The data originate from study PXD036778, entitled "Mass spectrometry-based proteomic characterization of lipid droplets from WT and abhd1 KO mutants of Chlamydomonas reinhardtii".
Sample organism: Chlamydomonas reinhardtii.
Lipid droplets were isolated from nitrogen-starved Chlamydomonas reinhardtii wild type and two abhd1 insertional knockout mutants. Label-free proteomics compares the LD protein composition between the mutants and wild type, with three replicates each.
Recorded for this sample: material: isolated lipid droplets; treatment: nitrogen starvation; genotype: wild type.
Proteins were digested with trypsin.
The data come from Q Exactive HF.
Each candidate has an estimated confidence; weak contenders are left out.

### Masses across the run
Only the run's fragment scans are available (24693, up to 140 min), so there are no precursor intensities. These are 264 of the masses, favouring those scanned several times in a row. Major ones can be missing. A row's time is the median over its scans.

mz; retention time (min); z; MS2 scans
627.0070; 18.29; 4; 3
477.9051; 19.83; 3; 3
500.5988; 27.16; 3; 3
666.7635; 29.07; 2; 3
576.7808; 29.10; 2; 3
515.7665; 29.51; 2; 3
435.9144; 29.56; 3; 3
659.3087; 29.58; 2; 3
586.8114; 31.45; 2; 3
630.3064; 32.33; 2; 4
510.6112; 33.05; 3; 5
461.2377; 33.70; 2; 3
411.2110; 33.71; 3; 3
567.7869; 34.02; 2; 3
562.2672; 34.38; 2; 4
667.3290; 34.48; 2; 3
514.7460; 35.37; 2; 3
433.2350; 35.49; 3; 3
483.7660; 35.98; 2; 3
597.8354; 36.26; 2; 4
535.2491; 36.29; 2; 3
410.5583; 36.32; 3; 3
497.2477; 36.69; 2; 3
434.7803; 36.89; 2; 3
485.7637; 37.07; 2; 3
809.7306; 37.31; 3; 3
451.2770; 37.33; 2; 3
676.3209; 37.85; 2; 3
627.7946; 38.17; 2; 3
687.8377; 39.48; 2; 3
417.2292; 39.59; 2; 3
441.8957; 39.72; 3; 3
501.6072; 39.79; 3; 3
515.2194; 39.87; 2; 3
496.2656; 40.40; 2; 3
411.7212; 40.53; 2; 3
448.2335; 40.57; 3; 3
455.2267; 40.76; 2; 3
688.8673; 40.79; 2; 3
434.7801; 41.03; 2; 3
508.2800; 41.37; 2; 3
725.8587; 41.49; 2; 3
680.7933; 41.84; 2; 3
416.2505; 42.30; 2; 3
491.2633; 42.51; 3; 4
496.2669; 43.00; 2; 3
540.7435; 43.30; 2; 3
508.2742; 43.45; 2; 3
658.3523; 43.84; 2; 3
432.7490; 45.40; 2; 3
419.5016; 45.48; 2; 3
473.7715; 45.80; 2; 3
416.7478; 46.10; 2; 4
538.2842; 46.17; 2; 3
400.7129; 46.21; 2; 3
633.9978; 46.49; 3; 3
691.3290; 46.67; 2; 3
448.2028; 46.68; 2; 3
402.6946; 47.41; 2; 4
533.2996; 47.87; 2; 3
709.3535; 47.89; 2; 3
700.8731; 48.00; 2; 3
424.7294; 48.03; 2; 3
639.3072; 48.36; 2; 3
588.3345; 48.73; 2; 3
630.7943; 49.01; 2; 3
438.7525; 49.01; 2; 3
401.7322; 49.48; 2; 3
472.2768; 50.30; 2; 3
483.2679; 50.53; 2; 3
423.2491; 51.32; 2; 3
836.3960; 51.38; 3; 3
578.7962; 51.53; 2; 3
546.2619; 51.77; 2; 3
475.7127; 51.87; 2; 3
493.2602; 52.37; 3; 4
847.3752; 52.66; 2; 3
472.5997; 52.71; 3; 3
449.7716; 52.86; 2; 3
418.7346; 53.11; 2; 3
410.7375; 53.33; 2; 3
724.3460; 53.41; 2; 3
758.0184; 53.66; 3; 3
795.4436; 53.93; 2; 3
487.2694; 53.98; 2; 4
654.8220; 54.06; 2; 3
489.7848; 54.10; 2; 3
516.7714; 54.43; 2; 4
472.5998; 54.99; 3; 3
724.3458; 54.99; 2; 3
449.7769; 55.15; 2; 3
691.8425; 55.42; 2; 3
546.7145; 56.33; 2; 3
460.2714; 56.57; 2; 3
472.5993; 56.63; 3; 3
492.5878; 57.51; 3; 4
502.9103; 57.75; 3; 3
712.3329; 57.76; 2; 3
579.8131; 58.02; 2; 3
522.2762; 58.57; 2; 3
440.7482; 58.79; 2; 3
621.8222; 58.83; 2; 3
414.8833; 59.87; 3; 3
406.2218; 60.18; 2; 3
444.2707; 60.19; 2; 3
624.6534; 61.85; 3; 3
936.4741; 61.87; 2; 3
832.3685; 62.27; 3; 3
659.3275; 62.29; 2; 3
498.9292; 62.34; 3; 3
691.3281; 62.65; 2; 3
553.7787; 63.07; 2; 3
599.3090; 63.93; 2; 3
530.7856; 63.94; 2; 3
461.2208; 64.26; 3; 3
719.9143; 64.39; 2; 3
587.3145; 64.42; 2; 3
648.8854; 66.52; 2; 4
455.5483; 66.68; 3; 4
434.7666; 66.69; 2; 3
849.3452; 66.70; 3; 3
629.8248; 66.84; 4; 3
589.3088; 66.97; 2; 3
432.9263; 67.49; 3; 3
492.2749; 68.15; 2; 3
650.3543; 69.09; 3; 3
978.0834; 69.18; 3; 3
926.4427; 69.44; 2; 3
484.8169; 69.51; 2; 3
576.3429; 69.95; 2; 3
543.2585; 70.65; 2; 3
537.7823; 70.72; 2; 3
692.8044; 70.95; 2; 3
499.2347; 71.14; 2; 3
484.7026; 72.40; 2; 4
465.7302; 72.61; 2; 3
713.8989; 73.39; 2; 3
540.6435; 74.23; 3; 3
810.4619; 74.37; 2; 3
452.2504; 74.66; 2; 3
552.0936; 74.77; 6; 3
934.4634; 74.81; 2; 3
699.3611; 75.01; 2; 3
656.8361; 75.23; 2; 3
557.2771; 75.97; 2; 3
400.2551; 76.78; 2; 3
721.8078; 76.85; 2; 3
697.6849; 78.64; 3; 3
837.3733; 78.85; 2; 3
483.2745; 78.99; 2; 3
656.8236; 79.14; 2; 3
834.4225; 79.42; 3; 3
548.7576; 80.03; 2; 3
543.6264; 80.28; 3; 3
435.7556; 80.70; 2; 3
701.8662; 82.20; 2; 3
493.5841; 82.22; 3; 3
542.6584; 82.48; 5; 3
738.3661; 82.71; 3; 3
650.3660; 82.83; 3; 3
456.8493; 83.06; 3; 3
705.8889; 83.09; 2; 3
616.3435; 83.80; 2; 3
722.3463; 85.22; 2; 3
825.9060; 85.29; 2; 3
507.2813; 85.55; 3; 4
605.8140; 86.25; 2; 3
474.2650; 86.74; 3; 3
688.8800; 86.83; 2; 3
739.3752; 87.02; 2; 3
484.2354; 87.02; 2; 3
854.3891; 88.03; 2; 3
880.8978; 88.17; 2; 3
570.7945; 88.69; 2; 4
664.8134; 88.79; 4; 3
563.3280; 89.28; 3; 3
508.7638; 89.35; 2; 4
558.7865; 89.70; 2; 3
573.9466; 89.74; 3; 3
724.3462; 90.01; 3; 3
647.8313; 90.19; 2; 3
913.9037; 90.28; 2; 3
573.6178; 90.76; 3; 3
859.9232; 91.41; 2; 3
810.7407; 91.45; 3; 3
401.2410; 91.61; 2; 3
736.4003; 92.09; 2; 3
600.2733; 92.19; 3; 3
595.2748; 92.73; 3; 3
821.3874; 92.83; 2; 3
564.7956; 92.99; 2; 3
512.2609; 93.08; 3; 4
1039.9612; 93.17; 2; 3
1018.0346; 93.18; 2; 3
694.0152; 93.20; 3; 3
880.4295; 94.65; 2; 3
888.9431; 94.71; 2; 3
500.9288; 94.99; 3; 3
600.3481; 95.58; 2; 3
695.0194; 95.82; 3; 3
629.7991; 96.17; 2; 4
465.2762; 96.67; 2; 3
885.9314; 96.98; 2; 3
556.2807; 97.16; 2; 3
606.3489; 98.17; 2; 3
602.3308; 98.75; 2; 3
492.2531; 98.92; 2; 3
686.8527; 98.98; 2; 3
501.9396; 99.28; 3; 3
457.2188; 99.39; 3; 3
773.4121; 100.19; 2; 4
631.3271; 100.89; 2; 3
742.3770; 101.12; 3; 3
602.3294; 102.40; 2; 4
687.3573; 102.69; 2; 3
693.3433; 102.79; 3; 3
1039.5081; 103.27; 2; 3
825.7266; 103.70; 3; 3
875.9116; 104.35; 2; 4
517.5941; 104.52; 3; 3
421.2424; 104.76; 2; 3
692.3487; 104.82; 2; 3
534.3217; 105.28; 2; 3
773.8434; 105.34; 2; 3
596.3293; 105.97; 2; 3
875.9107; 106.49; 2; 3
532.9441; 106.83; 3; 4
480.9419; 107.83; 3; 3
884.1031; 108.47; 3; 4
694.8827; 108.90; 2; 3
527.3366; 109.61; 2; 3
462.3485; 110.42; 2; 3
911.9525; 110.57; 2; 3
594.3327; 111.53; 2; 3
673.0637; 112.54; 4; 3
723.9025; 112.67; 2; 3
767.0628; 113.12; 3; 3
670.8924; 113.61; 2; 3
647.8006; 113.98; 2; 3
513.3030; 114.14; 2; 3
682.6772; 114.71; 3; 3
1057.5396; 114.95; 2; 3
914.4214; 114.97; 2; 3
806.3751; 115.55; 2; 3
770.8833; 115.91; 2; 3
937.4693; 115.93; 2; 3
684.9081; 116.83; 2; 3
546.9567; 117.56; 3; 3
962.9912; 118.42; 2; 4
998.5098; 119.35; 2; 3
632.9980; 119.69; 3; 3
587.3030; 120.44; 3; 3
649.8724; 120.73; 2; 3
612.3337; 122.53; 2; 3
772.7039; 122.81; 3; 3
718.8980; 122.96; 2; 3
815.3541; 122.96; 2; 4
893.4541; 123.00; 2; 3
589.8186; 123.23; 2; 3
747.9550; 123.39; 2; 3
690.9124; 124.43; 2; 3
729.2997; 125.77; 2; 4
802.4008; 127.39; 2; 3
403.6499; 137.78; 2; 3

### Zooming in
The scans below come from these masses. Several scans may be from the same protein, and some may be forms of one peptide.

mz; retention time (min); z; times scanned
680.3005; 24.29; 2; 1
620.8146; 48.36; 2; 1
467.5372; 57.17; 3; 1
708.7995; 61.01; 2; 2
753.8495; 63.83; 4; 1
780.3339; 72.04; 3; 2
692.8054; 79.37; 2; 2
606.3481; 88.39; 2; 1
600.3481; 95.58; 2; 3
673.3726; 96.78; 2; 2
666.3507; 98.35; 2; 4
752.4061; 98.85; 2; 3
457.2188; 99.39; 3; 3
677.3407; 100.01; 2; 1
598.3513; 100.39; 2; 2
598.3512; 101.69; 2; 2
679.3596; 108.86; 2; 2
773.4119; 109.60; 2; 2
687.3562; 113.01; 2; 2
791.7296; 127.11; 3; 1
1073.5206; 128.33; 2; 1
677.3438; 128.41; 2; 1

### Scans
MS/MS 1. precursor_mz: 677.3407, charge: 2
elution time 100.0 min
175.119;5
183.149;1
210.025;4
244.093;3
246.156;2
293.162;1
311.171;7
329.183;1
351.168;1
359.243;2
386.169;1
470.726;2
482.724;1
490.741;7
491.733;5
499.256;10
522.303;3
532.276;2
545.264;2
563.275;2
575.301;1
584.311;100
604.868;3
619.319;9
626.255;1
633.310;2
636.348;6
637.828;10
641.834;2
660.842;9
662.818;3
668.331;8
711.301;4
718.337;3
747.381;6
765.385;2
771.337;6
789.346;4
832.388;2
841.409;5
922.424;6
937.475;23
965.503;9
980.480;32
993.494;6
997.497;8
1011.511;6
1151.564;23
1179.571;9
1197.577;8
Top hit: ADGIPIENYIAR with a sodium ion in place of a proton (+21.982 Da); the site is not settled [highly likely]
Source protein: Betaine lipid synthase (BTA1, Q6DN05)
Assignments:
| m/z | ion |
|---|---|
| 175.119 | y1 |
| 246.156 | y2 |
| 359.243 | y3 |
| 522.303 | y4 |
| 636.348 | y5 |
| 997.497 | y8 |
| 499.256 | y8^2 |
| 584.311 | y10^2 |
| 641.834 | y11^2 |
| 244.093 | b3 |
| 718.337 | b7 |
| 832.388 | b8 |
| 1179.571 | b11 |
| 619.319 | y5-17 |
| 980.480 | y8-17 |
| 490.741 | y8-17^2 |
| 575.301 | y10-18^2 |
| 633.310 | y11-17^2 |
| 668.331 | prec-18^2 |

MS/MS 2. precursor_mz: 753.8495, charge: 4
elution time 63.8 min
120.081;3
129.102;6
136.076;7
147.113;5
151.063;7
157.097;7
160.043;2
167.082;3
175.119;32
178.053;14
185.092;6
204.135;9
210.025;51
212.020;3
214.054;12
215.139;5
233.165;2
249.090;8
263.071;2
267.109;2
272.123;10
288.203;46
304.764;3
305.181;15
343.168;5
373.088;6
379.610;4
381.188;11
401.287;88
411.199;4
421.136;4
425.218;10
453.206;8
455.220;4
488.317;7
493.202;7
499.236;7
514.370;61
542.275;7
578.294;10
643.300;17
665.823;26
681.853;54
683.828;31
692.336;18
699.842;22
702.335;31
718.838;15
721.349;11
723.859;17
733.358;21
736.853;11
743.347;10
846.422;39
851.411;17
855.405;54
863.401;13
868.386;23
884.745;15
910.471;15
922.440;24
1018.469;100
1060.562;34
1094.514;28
Top hit: TM[+15.9949]DGVAENSHVRKQNYFYYNC[+57.0215]LTGK isolated at M+1 [highly likely]
Source protein: Betaine lipid synthase (BTA1, Q6DN05)
Assignments:
| m/z | ion |
|---|---|
| 147.113 | y1 |
| 204.135 | y2 |
| 305.181 | y3 |
| 578.294 | y5 |
| 692.336 | y6 |
| 855.405 | y7 |
| 1018.469 | y8 |
| 249.090 | b2 |
| 421.136 | b4 |
| 721.349 | b13^2 |
| 129.102 | y1-18 |
| 185.092 | b2-64 |
| 272.123 | internal DGV |
| 120.081 | imm F |
| 136.076 | imm Y |

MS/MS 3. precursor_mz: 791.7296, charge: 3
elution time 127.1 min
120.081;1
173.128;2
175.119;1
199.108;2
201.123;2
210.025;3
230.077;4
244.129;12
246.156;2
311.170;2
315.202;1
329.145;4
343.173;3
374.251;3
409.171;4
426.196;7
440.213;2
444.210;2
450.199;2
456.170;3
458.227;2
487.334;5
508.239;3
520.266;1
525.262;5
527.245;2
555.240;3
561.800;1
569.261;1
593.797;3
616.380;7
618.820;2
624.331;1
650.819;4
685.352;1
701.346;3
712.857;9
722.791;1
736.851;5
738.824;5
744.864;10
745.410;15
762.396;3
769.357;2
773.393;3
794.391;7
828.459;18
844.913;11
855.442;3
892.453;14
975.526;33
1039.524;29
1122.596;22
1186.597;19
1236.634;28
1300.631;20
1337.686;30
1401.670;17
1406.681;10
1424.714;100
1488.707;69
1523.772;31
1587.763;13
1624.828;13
Top hit: SGVVDNLTVSTNFFM[+15.9949]EELKAR [almost certain]
Source protein: Betaine lipid synthase (BTA1, Q6DN05)
Assignments:
| m/z | ion |
|---|---|
| 175.119 | y1 |
| 246.156 | y2 |
| 374.251 | y3 |
| 487.334 | y4 |
| 616.380 | y5 |
| 745.410 | y6 |
| 892.453 | y7 |
| 1039.524 | y8 |
| 520.266 | y8^2 |
| 1186.597 | y9 |
| 593.797 | y9^2 |
| 1300.631 | y10 |
| 650.819 | y10^2 |
| 1401.670 | y11 |
| 701.346 | y11^2 |
| 1488.707 | y12 |
| 744.864 | y12^2 |
| 1587.763 | y13 |
| 794.391 | y13^2 |
| 844.913 | y14^2 |
| 244.129 | b3 |
| 458.227 | b5 |
| 685.352 | b7 |
| 828.459 | y7-64 |
| 975.526 | y8-64 |
| 1122.596 | y9-64 |
| 561.800 | y9-64^2 |
| 1236.634 | y10-64 |
| 618.820 | y10-64^2 |
| 1337.686 | y11-64 |
| 1424.714 | y12-64 |
| 712.857 | y12-64^2 |
| 762.396 | y13-64^2 |
| 1624.828 | y14-64 |
| 440.213 | b5-18 |
| 555.240 | b6-17 |
| 173.128 | internal TV-28 |
| 201.123 | internal TV |
| 230.077 | internal DN |
| 329.145 | internal VDN |
| 444.210 | internal DNLT |
| 450.199 | internal STNF |
| 120.081 | imm F |

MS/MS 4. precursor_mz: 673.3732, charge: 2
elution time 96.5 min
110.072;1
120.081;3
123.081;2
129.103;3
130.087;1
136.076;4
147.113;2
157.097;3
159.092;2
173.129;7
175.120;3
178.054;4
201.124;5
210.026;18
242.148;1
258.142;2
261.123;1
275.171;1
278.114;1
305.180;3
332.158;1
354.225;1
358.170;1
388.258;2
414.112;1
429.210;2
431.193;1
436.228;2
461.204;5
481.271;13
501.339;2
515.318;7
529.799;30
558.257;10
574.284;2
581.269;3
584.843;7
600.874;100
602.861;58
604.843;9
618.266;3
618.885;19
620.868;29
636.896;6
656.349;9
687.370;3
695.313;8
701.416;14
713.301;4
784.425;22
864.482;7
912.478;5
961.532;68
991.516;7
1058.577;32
Top hit: SLSPPYAELIQK [almost certain]
Source protein: Betaine lipid synthase (BTA1, Q6DN05)
Assignments:
| m/z | ion |
|---|---|
| 147.113 | y1 |
| 275.171 | y2 |
| 388.258 | y3 |
| 501.339 | y4 |
| 701.416 | y6 |
| 864.482 | y7 |
| 961.532 | y8 |
| 481.271 | y8^2 |
| 1058.577 | y9 |
| 529.799 | y9^2 |
| 201.124 | b2 |
| 129.103 | y1-18 |
| 130.087 | y1-17 |
| 258.142 | y2-17 |
| 173.129 | a2 |
| 332.158 | internal PYA |
| 429.210 | internal PPYA |
| 461.204 | internal PYAE |
| 558.257 | internal PPYAE |
| 574.284 | internal PYAEL |
| 687.370 | internal PYAELI |
| 136.076 | imm Y |

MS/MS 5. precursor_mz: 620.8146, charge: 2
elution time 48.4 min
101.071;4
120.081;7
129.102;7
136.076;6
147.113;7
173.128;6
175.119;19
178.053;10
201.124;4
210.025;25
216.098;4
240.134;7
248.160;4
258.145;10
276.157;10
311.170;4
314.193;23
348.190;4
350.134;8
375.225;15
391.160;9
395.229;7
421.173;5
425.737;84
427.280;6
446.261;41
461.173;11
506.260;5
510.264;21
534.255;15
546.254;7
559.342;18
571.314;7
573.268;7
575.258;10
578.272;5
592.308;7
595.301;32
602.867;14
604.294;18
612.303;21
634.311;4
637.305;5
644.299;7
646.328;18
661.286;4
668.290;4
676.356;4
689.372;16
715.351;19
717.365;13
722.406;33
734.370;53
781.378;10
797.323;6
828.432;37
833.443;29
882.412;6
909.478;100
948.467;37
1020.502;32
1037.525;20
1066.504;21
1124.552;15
Top hit: AGFDVRC[+47.9847]IRR [about even]
Source protein: Betaine lipid synthase (BTA1, Q6DN05), if the peptide is right
Assignments:
| m/z | ion |
|---|---|
| 175.119 | y1 |
| 595.301 | y4 |
| 425.737 | y6^2 |
| 391.160 | b4 |
| 646.328 | b6 |
| 797.323 | b7 |
| 1066.504 | b9 |
| 314.193 | y2-17 |
| 427.280 | y3-17 |
| 578.272 | y4-17 |
| 734.370 | y5-17 |
| 833.443 | y6-17 |
| 948.467 | y7-17 |
| 101.071 | a2 |
| 612.303 | prec-17^2 |
| 120.081 | imm F |

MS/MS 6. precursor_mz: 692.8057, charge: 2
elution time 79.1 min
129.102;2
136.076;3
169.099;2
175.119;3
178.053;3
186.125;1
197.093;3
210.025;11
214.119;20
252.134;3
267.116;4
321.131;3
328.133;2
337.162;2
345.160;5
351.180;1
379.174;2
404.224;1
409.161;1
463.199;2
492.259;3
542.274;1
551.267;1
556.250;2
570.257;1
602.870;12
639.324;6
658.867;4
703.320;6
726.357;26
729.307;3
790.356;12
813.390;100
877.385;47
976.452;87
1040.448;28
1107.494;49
Top hit: VNMYSSFYM[+15.9949]AR [almost certain]
Source protein: Betaine lipid synthase (BTA1, Q6DN05)
Assignments:
| m/z | ion |
|---|---|
| 175.119 | y1 |
| 556.250 | y4 |
| 703.320 | y5 |
| 790.356 | y6 |
| 877.385 | y7 |
| 1040.448 | y8 |
| 214.119 | b2 |
| 345.160 | b3 |
| 492.259 | y4-64 |
| 639.324 | y5-64 |
| 726.357 | y6-64 |
| 813.390 | y7-64 |
| 976.452 | y8-64 |
| 1107.494 | y9-64 |
| 197.093 | b2-17 |
| 328.133 | b3-17 |
| 186.125 | a2 |
| 136.076 | imm Y |

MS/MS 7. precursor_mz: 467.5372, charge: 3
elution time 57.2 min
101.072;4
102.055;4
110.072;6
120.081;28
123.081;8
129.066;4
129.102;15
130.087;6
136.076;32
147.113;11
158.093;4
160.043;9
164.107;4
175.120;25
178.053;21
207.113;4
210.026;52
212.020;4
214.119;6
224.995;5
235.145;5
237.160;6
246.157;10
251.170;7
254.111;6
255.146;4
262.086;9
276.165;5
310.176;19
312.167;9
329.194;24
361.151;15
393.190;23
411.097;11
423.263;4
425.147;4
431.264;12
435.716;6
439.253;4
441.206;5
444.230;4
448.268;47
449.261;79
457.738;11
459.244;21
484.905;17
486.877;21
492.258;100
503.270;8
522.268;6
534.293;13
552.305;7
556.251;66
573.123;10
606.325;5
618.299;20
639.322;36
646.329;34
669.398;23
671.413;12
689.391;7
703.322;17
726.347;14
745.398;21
Relative to scan 6, this peptide measures about 15.99 Da heavier. Shared peaks include that scan's b2, y1, y4 and y5. Moved by the same mass: scan 6's b3 to 361.151.
Top hit: VNM[+15.9949]YSSFYM[+15.9949]AR [almost certain]
Source protein: Betaine lipid synthase (BTA1, Q6DN05)
Assignments:
| m/z | ion |
|---|---|
| 175.120 | y1 |
| 246.157 | y2 |
| 393.190 | y3 |
| 556.251 | y4 |
| 703.322 | y5 |
| 214.119 | b2 |
| 361.151 | b3 |
| 158.093 | y1-17 |
| 329.194 | y3-64 |
| 492.258 | y4-64 |
| 639.322 | y5-64 |
| 425.147 | internal NM[+15.9949]Y |
| 120.081 | imm F |
| 136.076 | imm Y |

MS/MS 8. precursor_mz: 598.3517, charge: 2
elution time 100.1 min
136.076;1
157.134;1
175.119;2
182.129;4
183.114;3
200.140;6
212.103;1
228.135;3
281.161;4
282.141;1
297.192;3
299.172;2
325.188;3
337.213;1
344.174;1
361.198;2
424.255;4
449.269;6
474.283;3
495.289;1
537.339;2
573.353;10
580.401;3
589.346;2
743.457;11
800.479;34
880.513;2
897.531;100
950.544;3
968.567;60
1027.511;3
Top hit: QVAPGGIVIWR [almost certain]
Source protein: Betaine lipid synthase (BTA1, Q6DN05)
Assignments:
| m/z | ion |
|---|---|
| 175.119 | y1 |
| 361.198 | y2 |
| 474.283 | y3 |
| 573.353 | y4 |
| 743.457 | y6 |
| 800.479 | y7 |
| 897.531 | y8 |
| 449.269 | y8^2 |
| 968.567 | y9 |
| 228.135 | b2 |
| 299.172 | b3 |
| 344.174 | y2-17 |
| 880.513 | y8-17 |
| 281.161 | b3-18 |
| 200.140 | a2 |
| 589.346 | prec-18^2 |
| 212.103 | internal PGG |
| 325.188 | internal VAPG |
| 424.255 | internal PGGIV |
| 537.339 | internal PGGIVI |

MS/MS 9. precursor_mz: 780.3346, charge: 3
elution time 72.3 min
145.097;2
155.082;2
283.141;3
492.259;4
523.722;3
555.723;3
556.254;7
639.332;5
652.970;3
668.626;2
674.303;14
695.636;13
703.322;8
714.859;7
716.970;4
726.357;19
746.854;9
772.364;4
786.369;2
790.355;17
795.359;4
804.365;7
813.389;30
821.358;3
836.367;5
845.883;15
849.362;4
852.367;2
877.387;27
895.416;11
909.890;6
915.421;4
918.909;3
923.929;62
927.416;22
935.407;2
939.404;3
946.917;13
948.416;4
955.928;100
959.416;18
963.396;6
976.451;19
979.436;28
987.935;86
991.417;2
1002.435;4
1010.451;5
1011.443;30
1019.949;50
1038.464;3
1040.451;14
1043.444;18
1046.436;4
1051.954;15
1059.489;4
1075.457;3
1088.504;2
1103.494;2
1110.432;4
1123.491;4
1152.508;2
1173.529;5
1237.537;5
Top hit: ATQGYMDRVNM[+31.9898]YSSFYM[+15.9949]AR [less likely] or ATQGYM[+31.9898]DRVNMYSSFYM[+15.9949]AR [less likely]
These differ only in where the modification sits.
Source protein: Betaine lipid synthase (BTA1, Q6DN05), if the peptide is right
Assignments (first sequence):
| m/z | ion |
|---|---|
| 556.254 | y4 |
| 703.322 | y5 |
| 790.355 | y6 |
| 877.387 | y7 |
| 1040.451 | y8 |
| 909.890 | y14^2 |
| 991.417 | y15^2 |
| 492.259 | y4-64 |
| 726.357 | y6-64 |
| 813.389 | y7-64 |
| 976.451 | y8-64 |
| 959.416 | y15-64^2 |
| 155.082 | b2-18 |
| 283.141 | b3-18 |
| 145.097 | a2 |

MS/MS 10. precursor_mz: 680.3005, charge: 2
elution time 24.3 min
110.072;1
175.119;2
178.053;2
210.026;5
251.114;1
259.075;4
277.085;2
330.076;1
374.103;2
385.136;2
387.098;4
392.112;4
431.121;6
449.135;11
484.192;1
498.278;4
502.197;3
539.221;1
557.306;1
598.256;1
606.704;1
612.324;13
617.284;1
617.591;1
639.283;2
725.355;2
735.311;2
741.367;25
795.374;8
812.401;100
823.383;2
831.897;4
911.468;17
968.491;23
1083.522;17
Top hit: [+27.9949]-TM[+15.9949]DGVAENSHVR [more likely than not] or T[+27.9949]M[+15.9949]DGVAENSHVR [less likely]
These differ only in where the modification sits.
Source protein: Betaine lipid synthase (BTA1, Q6DN05)
Assignments (first sequence):
| m/z | ion |
|---|---|
| 175.119 | y1 |
| 498.278 | y4 |
| 612.324 | y5 |
| 741.367 | y6 |
| 812.401 | y7 |
| 911.468 | y8 |
| 968.491 | y9 |
| 1083.522 | y10 |
| 277.085 | b2 |
| 392.112 | b3 |
| 449.135 | b4 |
| 795.374 | y7-17 |
| 259.075 | b2-18 |
| 374.103 | b3-18 |
| 385.136 | b4-64 |
| 431.121 | b4-18 |
| 110.072 | imm H |

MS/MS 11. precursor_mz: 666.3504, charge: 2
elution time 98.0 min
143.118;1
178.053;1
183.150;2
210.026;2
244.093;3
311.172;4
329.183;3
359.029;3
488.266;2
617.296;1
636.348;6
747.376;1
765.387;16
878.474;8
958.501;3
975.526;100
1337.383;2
Relative to scan 1, this peptide measures about 21.98 Da lighter. The peaks in common include scan 1's b3 and y5. Shifted by that mass, divided by the ion's charge: that scan's y8 to 975.526, y8^2 to 488.266.
Top hit: ADGIPIENYIAR [highly likely]
Source protein: Betaine lipid synthase (BTA1, Q6DN05)
Assignments:
| m/z | ion |
|---|---|
| 636.348 | y5 |
| 765.387 | y6 |
| 878.474 | y7 |
| 975.526 | y8 |
| 488.266 | y8^2 |
| 244.093 | b3 |
| 747.376 | y6-18 |
| 958.501 | y8-17 |
| 617.296 | internal PIENY |

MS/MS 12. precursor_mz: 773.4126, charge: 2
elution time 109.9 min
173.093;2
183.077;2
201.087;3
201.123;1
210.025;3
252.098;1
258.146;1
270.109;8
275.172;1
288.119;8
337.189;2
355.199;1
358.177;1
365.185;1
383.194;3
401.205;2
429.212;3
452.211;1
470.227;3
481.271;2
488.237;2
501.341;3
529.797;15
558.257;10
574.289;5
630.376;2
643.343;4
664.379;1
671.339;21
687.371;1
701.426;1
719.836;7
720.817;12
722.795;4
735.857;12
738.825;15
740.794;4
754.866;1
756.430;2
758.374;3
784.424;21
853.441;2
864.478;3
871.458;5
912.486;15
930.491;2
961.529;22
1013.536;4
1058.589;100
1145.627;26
Against scan 4, this peptide measures about 200.08 Da heavier. Shared peaks include scan 4's y2, y4, y6, y7, y8, y8^2, y9 and y9^2. Shifted by that mass: scan 4's b2 to 401.205 (b4 here).
Top hit: [+42.0106]-SASLSPPYAELIQK [highly likely]
Source protein: Betaine lipid synthase (BTA1, Q6DN05)
Assignments:
| m/z | ion |
|---|---|
| 275.172 | y2 |
| 501.341 | y4 |
| 630.376 | y5 |
| 701.426 | y6 |
| 864.478 | y7 |
| 961.529 | y8 |
| 481.271 | y8^2 |
| 1058.589 | y9 |
| 529.797 | y9^2 |
| 1145.627 | y10 |
| 201.087 | b2 |
| 288.119 | b3 |
| 401.205 | b4 |
| 488.237 | b5 |
| 258.146 | y2-17 |
| 664.379 | y12-18^2 |
| 183.077 | b2-18 |
| 270.109 | b3-18 |
| 383.194 | b4-18 |
| 470.227 | b5-18 |
| 173.093 | a2 |
| 201.123 | internal SL |
| 358.177 | internal PPY |
| 429.212 | internal PPYA |
| 558.257 | internal PPYAE |
| 574.289 | internal PYAEL |
| 671.339 | internal PPYAEL |
| 687.371 | internal PYAELI |

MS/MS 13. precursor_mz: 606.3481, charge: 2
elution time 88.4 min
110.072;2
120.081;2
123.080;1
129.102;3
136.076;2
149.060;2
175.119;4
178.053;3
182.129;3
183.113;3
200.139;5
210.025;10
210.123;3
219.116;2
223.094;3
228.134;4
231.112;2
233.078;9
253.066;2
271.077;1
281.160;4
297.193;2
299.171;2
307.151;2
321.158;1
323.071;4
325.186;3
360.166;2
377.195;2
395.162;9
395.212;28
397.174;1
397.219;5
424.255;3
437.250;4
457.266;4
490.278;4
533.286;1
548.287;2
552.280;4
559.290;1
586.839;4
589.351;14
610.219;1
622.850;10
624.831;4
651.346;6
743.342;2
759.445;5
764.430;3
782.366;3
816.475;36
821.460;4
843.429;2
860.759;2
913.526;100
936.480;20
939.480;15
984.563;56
Compared with scan 8, this peptide measures about 15.99 Da heavier. Recurring here: scan 8's b2, b3 and y1. Moved by the same mass: that scan's y2 to 377.195, y3 to 490.278, y4 to 589.351, y6 to 759.445, y7 to 816.475.
Top hit: QVAPGGIVIW[+15.9949]R [highly likely]
Source protein: Betaine lipid synthase (BTA1, Q6DN05)
Assignments:
| m/z | ion |
|---|---|
| 175.119 | y1 |
| 377.195 | y2 |
| 490.278 | y3 |
| 589.351 | y4 |
| 759.445 | y6 |
| 816.475 | y7 |
| 913.526 | y8 |
| 457.266 | y8^2 |
| 984.563 | y9 |
| 228.134 | b2 |
| 299.171 | b3 |
| 360.166 | y2-17 |
| 210.123 | b2-18 |
| 281.160 | b3-18 |
| 200.139 | a2 |
| 325.186 | internal VAPG |
| 424.255 | internal PGGIV |

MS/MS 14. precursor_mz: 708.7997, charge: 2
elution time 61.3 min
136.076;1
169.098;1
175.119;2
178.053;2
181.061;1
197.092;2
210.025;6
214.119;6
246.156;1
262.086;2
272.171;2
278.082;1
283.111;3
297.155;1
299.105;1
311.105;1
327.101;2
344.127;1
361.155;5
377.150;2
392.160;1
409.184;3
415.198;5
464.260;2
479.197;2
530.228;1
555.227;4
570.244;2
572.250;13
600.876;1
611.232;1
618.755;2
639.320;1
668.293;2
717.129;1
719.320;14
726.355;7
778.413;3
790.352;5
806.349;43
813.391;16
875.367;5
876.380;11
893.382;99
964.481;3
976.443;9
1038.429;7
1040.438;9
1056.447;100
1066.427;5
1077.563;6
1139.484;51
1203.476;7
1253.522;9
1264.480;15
Against scan 7, this peptide measures about 16.00 Da heavier. Shared peaks include that scan's b2, b3, y1 and y2. Shifted by that mass: that scan's y3 to 409.184, y4 to 572.250, y5 to 719.320.
Top hit: VNM[+15.9949]YSSFYM[+31.9898]AR [highly likely]
Source protein: Betaine lipid synthase (BTA1, Q6DN05)
Assignments:
| m/z | ion |
|---|---|
| 175.119 | y1 |
| 246.156 | y2 |
| 409.184 | y3 |
| 572.250 | y4 |
| 719.320 | y5 |
| 806.349 | y6 |
| 893.382 | y7 |
| 1056.447 | y8 |
| 1203.476 | y9 |
| 214.119 | b2 |
| 361.155 | b3 |
| 392.160 | y3-17 |
| 555.227 | y4-17 |
| 875.367 | y7-18 |
| 1038.429 | y8-18 |
| 1139.484 | y9-64 |
| 1253.522 | y10-64 |
| 197.092 | b2-17 |
| 297.155 | b3-64 |
| 344.127 | b3-17 |
| 262.086 | internal NM[+15.9949] |
| 283.111 | internal M[+15.9949]Y-28 |
| 299.105 | internal YM[+31.9898]-28 |
| 311.105 | internal M[+15.9949]Y |
| 327.101 | internal YM[+31.9898] |
| 136.076 | imm Y |

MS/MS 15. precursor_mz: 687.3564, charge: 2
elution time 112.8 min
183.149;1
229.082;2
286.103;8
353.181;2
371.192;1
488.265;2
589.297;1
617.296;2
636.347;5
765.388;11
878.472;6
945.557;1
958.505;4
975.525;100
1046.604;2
Against scan 11, this peptide measures about 42.01 Da heavier. Recurring here: scan 11's y5, y6, y7, y8 and y8^2. Moved by the same mass: scan 11's b3 to 286.103.
Top hit: [+42.0106]-ADGIPIENYIAR [highly likely]
Source protein: Betaine lipid synthase (BTA1, Q6DN05)
Assignments:
| m/z | ion |
|---|---|
| 636.347 | y5 |
| 765.388 | y6 |
| 878.472 | y7 |
| 975.525 | y8 |
| 488.265 | y8^2 |
| 229.082 | b2 |
| 286.103 | b3 |
| 958.505 | y8-17 |
| 617.296 | internal PIENY |

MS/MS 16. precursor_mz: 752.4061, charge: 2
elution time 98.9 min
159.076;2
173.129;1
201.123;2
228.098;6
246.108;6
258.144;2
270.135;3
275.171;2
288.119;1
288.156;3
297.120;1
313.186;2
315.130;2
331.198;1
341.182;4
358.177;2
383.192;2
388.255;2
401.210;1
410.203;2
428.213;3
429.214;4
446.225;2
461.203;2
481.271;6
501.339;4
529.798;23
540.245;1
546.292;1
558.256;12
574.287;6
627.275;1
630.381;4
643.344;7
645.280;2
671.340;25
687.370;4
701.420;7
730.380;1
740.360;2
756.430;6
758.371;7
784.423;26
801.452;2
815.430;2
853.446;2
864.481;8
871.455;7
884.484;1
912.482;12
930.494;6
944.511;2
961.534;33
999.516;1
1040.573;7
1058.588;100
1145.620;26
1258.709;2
Compared with scan 12, the neutral mass is about 42.01 Da lighter. Recurring here: that scan's y5, y6, y7, y8, y8^2, y9, y9^2 and y10. Moved by the same mass: scan 12's b2 to 159.076, b3 to 246.108, b5 to 446.225.
Top hit: SASLSPPYAELIQK [almost certain]
Source protein: Betaine lipid synthase (BTA1, Q6DN05)
Assignments:
| m/z | ion |
|---|---|
| 275.171 | y2 |
| 388.255 | y3 |
| 501.339 | y4 |
| 630.381 | y5 |
| 701.420 | y6 |
| 864.481 | y7 |
| 961.534 | y8 |
| 481.271 | y8^2 |
| 1058.588 | y9 |
| 529.798 | y9^2 |
| 1145.620 | y10 |
| 1258.709 | y11 |
| 159.076 | b2 |
| 246.108 | b3 |
| 446.225 | b5 |
| 258.144 | y2-17 |
| 944.511 | y8-17 |
| 1040.573 | y9-18 |
| 228.098 | b3-18 |
| 341.182 | b4-18 |
| 428.213 | b5-18 |
| 173.129 | internal SL-28 |
| 201.123 | internal SL |
| 288.156 | internal SLS |
| 358.177 | internal PPY |
| 429.214 | internal PPYA |
| 461.203 | internal PYAE |
| 558.256 | internal PPYAE |
| 574.287 | internal PYAEL |
| 671.340 | internal PPYAEL |
| 687.370 | internal PYAELI |

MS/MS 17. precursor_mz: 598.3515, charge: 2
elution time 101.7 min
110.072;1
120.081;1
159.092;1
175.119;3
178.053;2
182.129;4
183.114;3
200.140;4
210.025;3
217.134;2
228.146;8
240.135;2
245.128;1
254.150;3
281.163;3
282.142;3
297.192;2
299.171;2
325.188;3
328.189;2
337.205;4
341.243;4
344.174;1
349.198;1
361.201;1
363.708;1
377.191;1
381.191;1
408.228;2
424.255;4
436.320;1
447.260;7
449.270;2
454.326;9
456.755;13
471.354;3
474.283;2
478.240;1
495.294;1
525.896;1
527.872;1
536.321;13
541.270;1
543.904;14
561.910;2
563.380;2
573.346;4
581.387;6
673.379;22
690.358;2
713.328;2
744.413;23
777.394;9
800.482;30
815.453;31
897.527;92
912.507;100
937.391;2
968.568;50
Same precursor as scan 8, but 2 min later. The peaks in common include scan 8's y1, y2, y3, y4, y7, y8, y8^2 and y9.
Top hit: QVAPGGIVIWR [almost certain]
Source protein: Betaine lipid synthase (BTA1, Q6DN05)
Assignments:
| m/z | ion |
|---|---|
| 175.119 | y1 |
| 361.201 | y2 |
| 474.283 | y3 |
| 573.346 | y4 |
| 800.482 | y7 |
| 897.527 | y8 |
| 449.270 | y8^2 |
| 968.568 | y9 |
| 299.171 | b3 |
| 344.174 | y2-17 |
| 281.163 | b3-18 |
| 282.142 | b3-17 |
| 200.140 | a2 |
| 325.188 | internal VAPG |
| 424.255 | internal PGGIV |
| 159.092 | imm W |

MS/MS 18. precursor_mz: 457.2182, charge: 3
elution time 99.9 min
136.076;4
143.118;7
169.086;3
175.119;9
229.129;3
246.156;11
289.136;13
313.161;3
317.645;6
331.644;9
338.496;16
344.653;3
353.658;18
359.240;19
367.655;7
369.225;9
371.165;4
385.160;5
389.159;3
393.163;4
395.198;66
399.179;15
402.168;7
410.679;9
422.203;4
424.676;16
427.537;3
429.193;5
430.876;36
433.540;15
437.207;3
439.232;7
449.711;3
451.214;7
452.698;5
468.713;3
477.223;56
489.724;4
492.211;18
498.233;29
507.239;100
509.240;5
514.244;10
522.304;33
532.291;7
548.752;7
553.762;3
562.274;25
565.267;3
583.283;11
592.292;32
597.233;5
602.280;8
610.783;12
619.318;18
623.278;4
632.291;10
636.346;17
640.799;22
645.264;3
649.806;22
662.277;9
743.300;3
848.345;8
Compared with scan 1, this peptide measures about 15.97 Da heavier. Recurring here: that scan's y1, y2, y3, y4 and y5. Shifted by that mass, divided by the ion's charge: that scan's b8 to 848.345, y8^2 to 507.239, y10^2 to 592.292, y11^2 to 649.806.
Top hit: ADGIPIENYIAR with a calcium ion in place of two protons (+37.947 Da); the site is not settled [highly likely]
Source protein: Betaine lipid synthase (BTA1, Q6DN05)
Assignments:
| m/z | ion |
|---|---|
| 175.119 | y1 |
| 246.156 | y2 |
| 359.240 | y3 |
| 522.304 | y4 |
| 636.346 | y5 |
| 402.168 | y6^2 |
| 507.239 | y8^2 |
| 592.292 | y10^2 |
| 395.198 | y10^3 |
| 649.806 | y11^2 |
| 433.540 | y11^3 |
| 848.345 | b8 |
| 229.129 | y2-17 |
| 619.318 | y5-17 |
| 393.163 | y6-18^2 |
| 449.711 | y7-18^2 |
| 498.233 | y8-18^2 |
| 583.283 | y10-18^2 |
| 640.799 | y11-18^2 |
| 451.214 | prec-18^3 |
| 136.076 | imm Y |

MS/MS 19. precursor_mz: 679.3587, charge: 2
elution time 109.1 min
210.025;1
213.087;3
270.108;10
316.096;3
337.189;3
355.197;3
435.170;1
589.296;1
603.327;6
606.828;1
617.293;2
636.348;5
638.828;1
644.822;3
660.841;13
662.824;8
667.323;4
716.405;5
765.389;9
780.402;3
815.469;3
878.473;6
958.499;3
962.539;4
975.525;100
Against scan 11, this peptide measures about 26.02 Da heavier. Shared peaks include scan 11's y5, y6, y7 and y8. Moved by the same mass: that scan's b3 to 270.108.
Top hit: [+26.0157]-ADGIPIENYIAR [highly likely]
Source protein: Betaine lipid synthase (BTA1, Q6DN05)
Assignments:
| m/z | ion |
|---|---|
| 636.348 | y5 |
| 765.389 | y6 |
| 878.473 | y7 |
| 975.525 | y8 |
| 213.087 | b2 |
| 270.108 | b3 |
| 958.499 | y8-17 |
| 617.293 | internal PIENY |

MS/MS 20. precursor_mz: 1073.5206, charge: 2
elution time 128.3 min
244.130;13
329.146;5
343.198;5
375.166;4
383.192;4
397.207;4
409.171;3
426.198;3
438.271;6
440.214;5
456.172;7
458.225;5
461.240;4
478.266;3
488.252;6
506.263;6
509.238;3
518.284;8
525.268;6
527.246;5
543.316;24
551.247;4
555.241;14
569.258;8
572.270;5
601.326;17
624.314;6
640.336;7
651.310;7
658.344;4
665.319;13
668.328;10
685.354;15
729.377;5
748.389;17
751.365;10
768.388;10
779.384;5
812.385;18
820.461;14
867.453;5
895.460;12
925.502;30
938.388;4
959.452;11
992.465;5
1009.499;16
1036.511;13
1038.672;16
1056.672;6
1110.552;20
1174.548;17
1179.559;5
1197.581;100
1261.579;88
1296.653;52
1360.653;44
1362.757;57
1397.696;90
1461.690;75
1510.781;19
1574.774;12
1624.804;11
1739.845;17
Against scan 3, the neutral mass is about 227.14 Da lighter. The peaks in common include that scan's b3, b5 and b7. Moved by the same mass: scan 3's y7 to 665.319 (y5 here), y8 to 812.385 (y6 here), y9 to 959.452 (y7 here), y11 to 1174.548 (y9 here), y12 to 1261.579 (y10 here).
Top hit: SGVVDNLTVSTNFFM[+15.9949]EELK [almost certain]
Source protein: Betaine lipid synthase (BTA1, Q6DN05)
Assignments:
| m/z | ion |
|---|---|
| 518.284 | y4 |
| 665.319 | y5 |
| 812.385 | y6 |
| 959.452 | y7 |
| 1174.548 | y9 |
| 1261.579 | y10 |
| 1360.653 | y11 |
| 1461.690 | y12 |
| 1574.774 | y13 |
| 244.130 | b3 |
| 343.198 | b4 |
| 458.225 | b5 |
| 572.270 | b6 |
| 685.354 | b7 |
| 748.389 | y6-64 |
| 895.460 | y7-64 |
| 1009.499 | y8-64 |
| 1110.552 | y9-64 |
| 1197.581 | y10-64 |
| 1296.653 | y11-64 |
| 1397.696 | y12-64 |
| 1510.781 | y13-64 |
| 779.384 | y13-17^2 |
| 1739.845 | y15-64 |
| 440.214 | b5-18 |
| 555.241 | b6-17 |
| 668.328 | b7-17 |
| 768.388 | b8-18 |
| 867.453 | b9-18 |
| 329.146 | internal VDN |
Likely interfering peptide: LSAAYLYPLVQPVADPALDK [z=2] - b5 506.263, y5 543.316, y6 658.344, y7 729.377, y9 925.502, y13 1362.757

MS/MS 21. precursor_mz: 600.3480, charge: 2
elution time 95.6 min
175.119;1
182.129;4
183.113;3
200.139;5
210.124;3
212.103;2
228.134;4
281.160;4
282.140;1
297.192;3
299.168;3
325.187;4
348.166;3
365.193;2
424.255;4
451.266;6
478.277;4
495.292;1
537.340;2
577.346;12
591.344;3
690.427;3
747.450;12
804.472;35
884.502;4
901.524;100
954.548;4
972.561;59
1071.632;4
Against scan 8, this peptide measures about 3.99 Da heavier. Shared peaks include scan 8's b2, b3 and y1. Shifted by that mass: scan 8's y2 to 365.193, y3 to 478.277, y4 to 577.346, y6 to 747.450, y7 to 804.472.
Top hit: QVAPGGIVIW[+3.9949]R [highly likely]
Source protein: Betaine lipid synthase (BTA1, Q6DN05)
Assignments:
| m/z | ion |
|---|---|
| 175.119 | y1 |
| 365.193 | y2 |
| 478.277 | y3 |
| 577.346 | y4 |
| 690.427 | y5 |
| 747.450 | y6 |
| 804.472 | y7 |
| 901.524 | y8 |
| 451.266 | y8^2 |
| 972.561 | y9 |
| 1071.632 | y10 |
| 228.134 | b2 |
| 299.168 | b3 |
| 348.166 | y2-17 |
| 884.502 | y8-17 |
| 210.124 | b2-18 |
| 281.160 | b3-18 |
| 200.139 | a2 |
| 591.344 | prec-18^2 |
| 212.103 | internal PGG |
| 325.187 | internal VAPG |
| 424.255 | internal PGGIV |
| 537.340 | internal PGGIVI |

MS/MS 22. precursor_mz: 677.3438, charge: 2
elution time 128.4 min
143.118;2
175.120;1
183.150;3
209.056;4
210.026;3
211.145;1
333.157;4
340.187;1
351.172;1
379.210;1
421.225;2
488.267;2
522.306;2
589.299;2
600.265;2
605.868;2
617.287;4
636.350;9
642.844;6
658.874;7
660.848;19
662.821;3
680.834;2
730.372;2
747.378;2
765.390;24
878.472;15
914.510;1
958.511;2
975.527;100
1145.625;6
The same precursor as scan 1, but 28 min later. A modification may sit on another residue here, which would move the fragments between the two sites. Recurring here: scan 1's y1, y4 and y5.
Top hit: ADGIPIENYIAR and a sodium ion in place of a proton (+21.982 Da), position not fixed by the fragments [highly likely]
Source protein: Betaine lipid synthase (BTA1, Q6DN05)
Assignments:
| m/z | ion |
|---|---|
| 175.120 | y1 |
| 522.306 | y4 |
| 636.350 | y5 |
| 765.390 | y6 |
| 878.472 | y7 |
| 975.527 | y8 |
| 488.267 | y8^2 |
| 1145.625 | y10 |
| 209.056 | b2 |
| 589.299 | b6 |
| 747.378 | y6-18 |
| 958.511 | y8-17 |
| 183.150 | internal IP-28 |
| 211.145 | internal IP |
| 340.187 | internal PIE |

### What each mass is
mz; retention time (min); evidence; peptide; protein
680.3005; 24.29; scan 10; [+27.9949]-TM[+15.9949]DGVAENSHVR (site uncertain); BTA1
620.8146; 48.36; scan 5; AGFDVRC[+47.9847]IRR (only a guess); BTA1, if the peptide is right
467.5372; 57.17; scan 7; VNM[+15.9949]YSSFYM[+15.9949]AR; BTA1
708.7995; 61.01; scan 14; VNM[+15.9949]YSSFYM[+31.9898]AR; BTA1
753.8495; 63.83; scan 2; TM[+15.9949]DGVAENSHVRKQNYFYYNC[+57.0215]LTGK isolated at M+1; BTA1
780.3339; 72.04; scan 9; ATQGYMDRVNM[+31.9898]YSSFYM[+15.9949]AR (only a guess); BTA1, if the peptide is right
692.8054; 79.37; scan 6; VNMYSSFYM[+15.9949]AR; BTA1
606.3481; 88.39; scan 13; QVAPGGIVIW[+15.9949]R; BTA1
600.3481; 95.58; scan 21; QVAPGGIVIW[+3.9949]R; BTA1
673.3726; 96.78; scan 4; SLSPPYAELIQK; BTA1
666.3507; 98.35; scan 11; ADGIPIENYIAR; BTA1
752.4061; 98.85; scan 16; SASLSPPYAELIQK; BTA1
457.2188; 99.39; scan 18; ADGIPIENYIAR plus a calcium ion in place of two protons (+37.947 Da), site not determined; BTA1
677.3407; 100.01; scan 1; ADGIPIENYIAR with a sodium ion in place of a proton (+21.982 Da); the site is not settled; BTA1
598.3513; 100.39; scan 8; QVAPGGIVIWR; BTA1
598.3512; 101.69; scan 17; QVAPGGIVIWR; BTA1
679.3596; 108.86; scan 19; [+26.0157]-ADGIPIENYIAR; BTA1
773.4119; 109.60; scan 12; [+42.0106]-SASLSPPYAELIQK; BTA1
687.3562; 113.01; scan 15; [+42.0106]-ADGIPIENYIAR; BTA1
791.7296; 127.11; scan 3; SGVVDNLTVSTNFFM[+15.9949]EELKAR; BTA1
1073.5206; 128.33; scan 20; SGVVDNLTVSTNFFM[+15.9949]EELK; BTA1
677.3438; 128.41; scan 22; ADGIPIENYIAR plus a sodium ion in place of a proton (+21.982 Da), site not determined; BTA1

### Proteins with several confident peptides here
- Scans 1, 2, 3, 4, 6, 7, 8, 10, 11, 12, 13, 14, 15, 16, 17, 18, 19, 20, 21 and 22: 9 peptides of Betaine lipid synthase (BTA1, Q6DN05). These scans cover residues 500-536, 556-576, 605-629 and 648-658 of its 666 residues. Scans 5 and 9 may belong here too.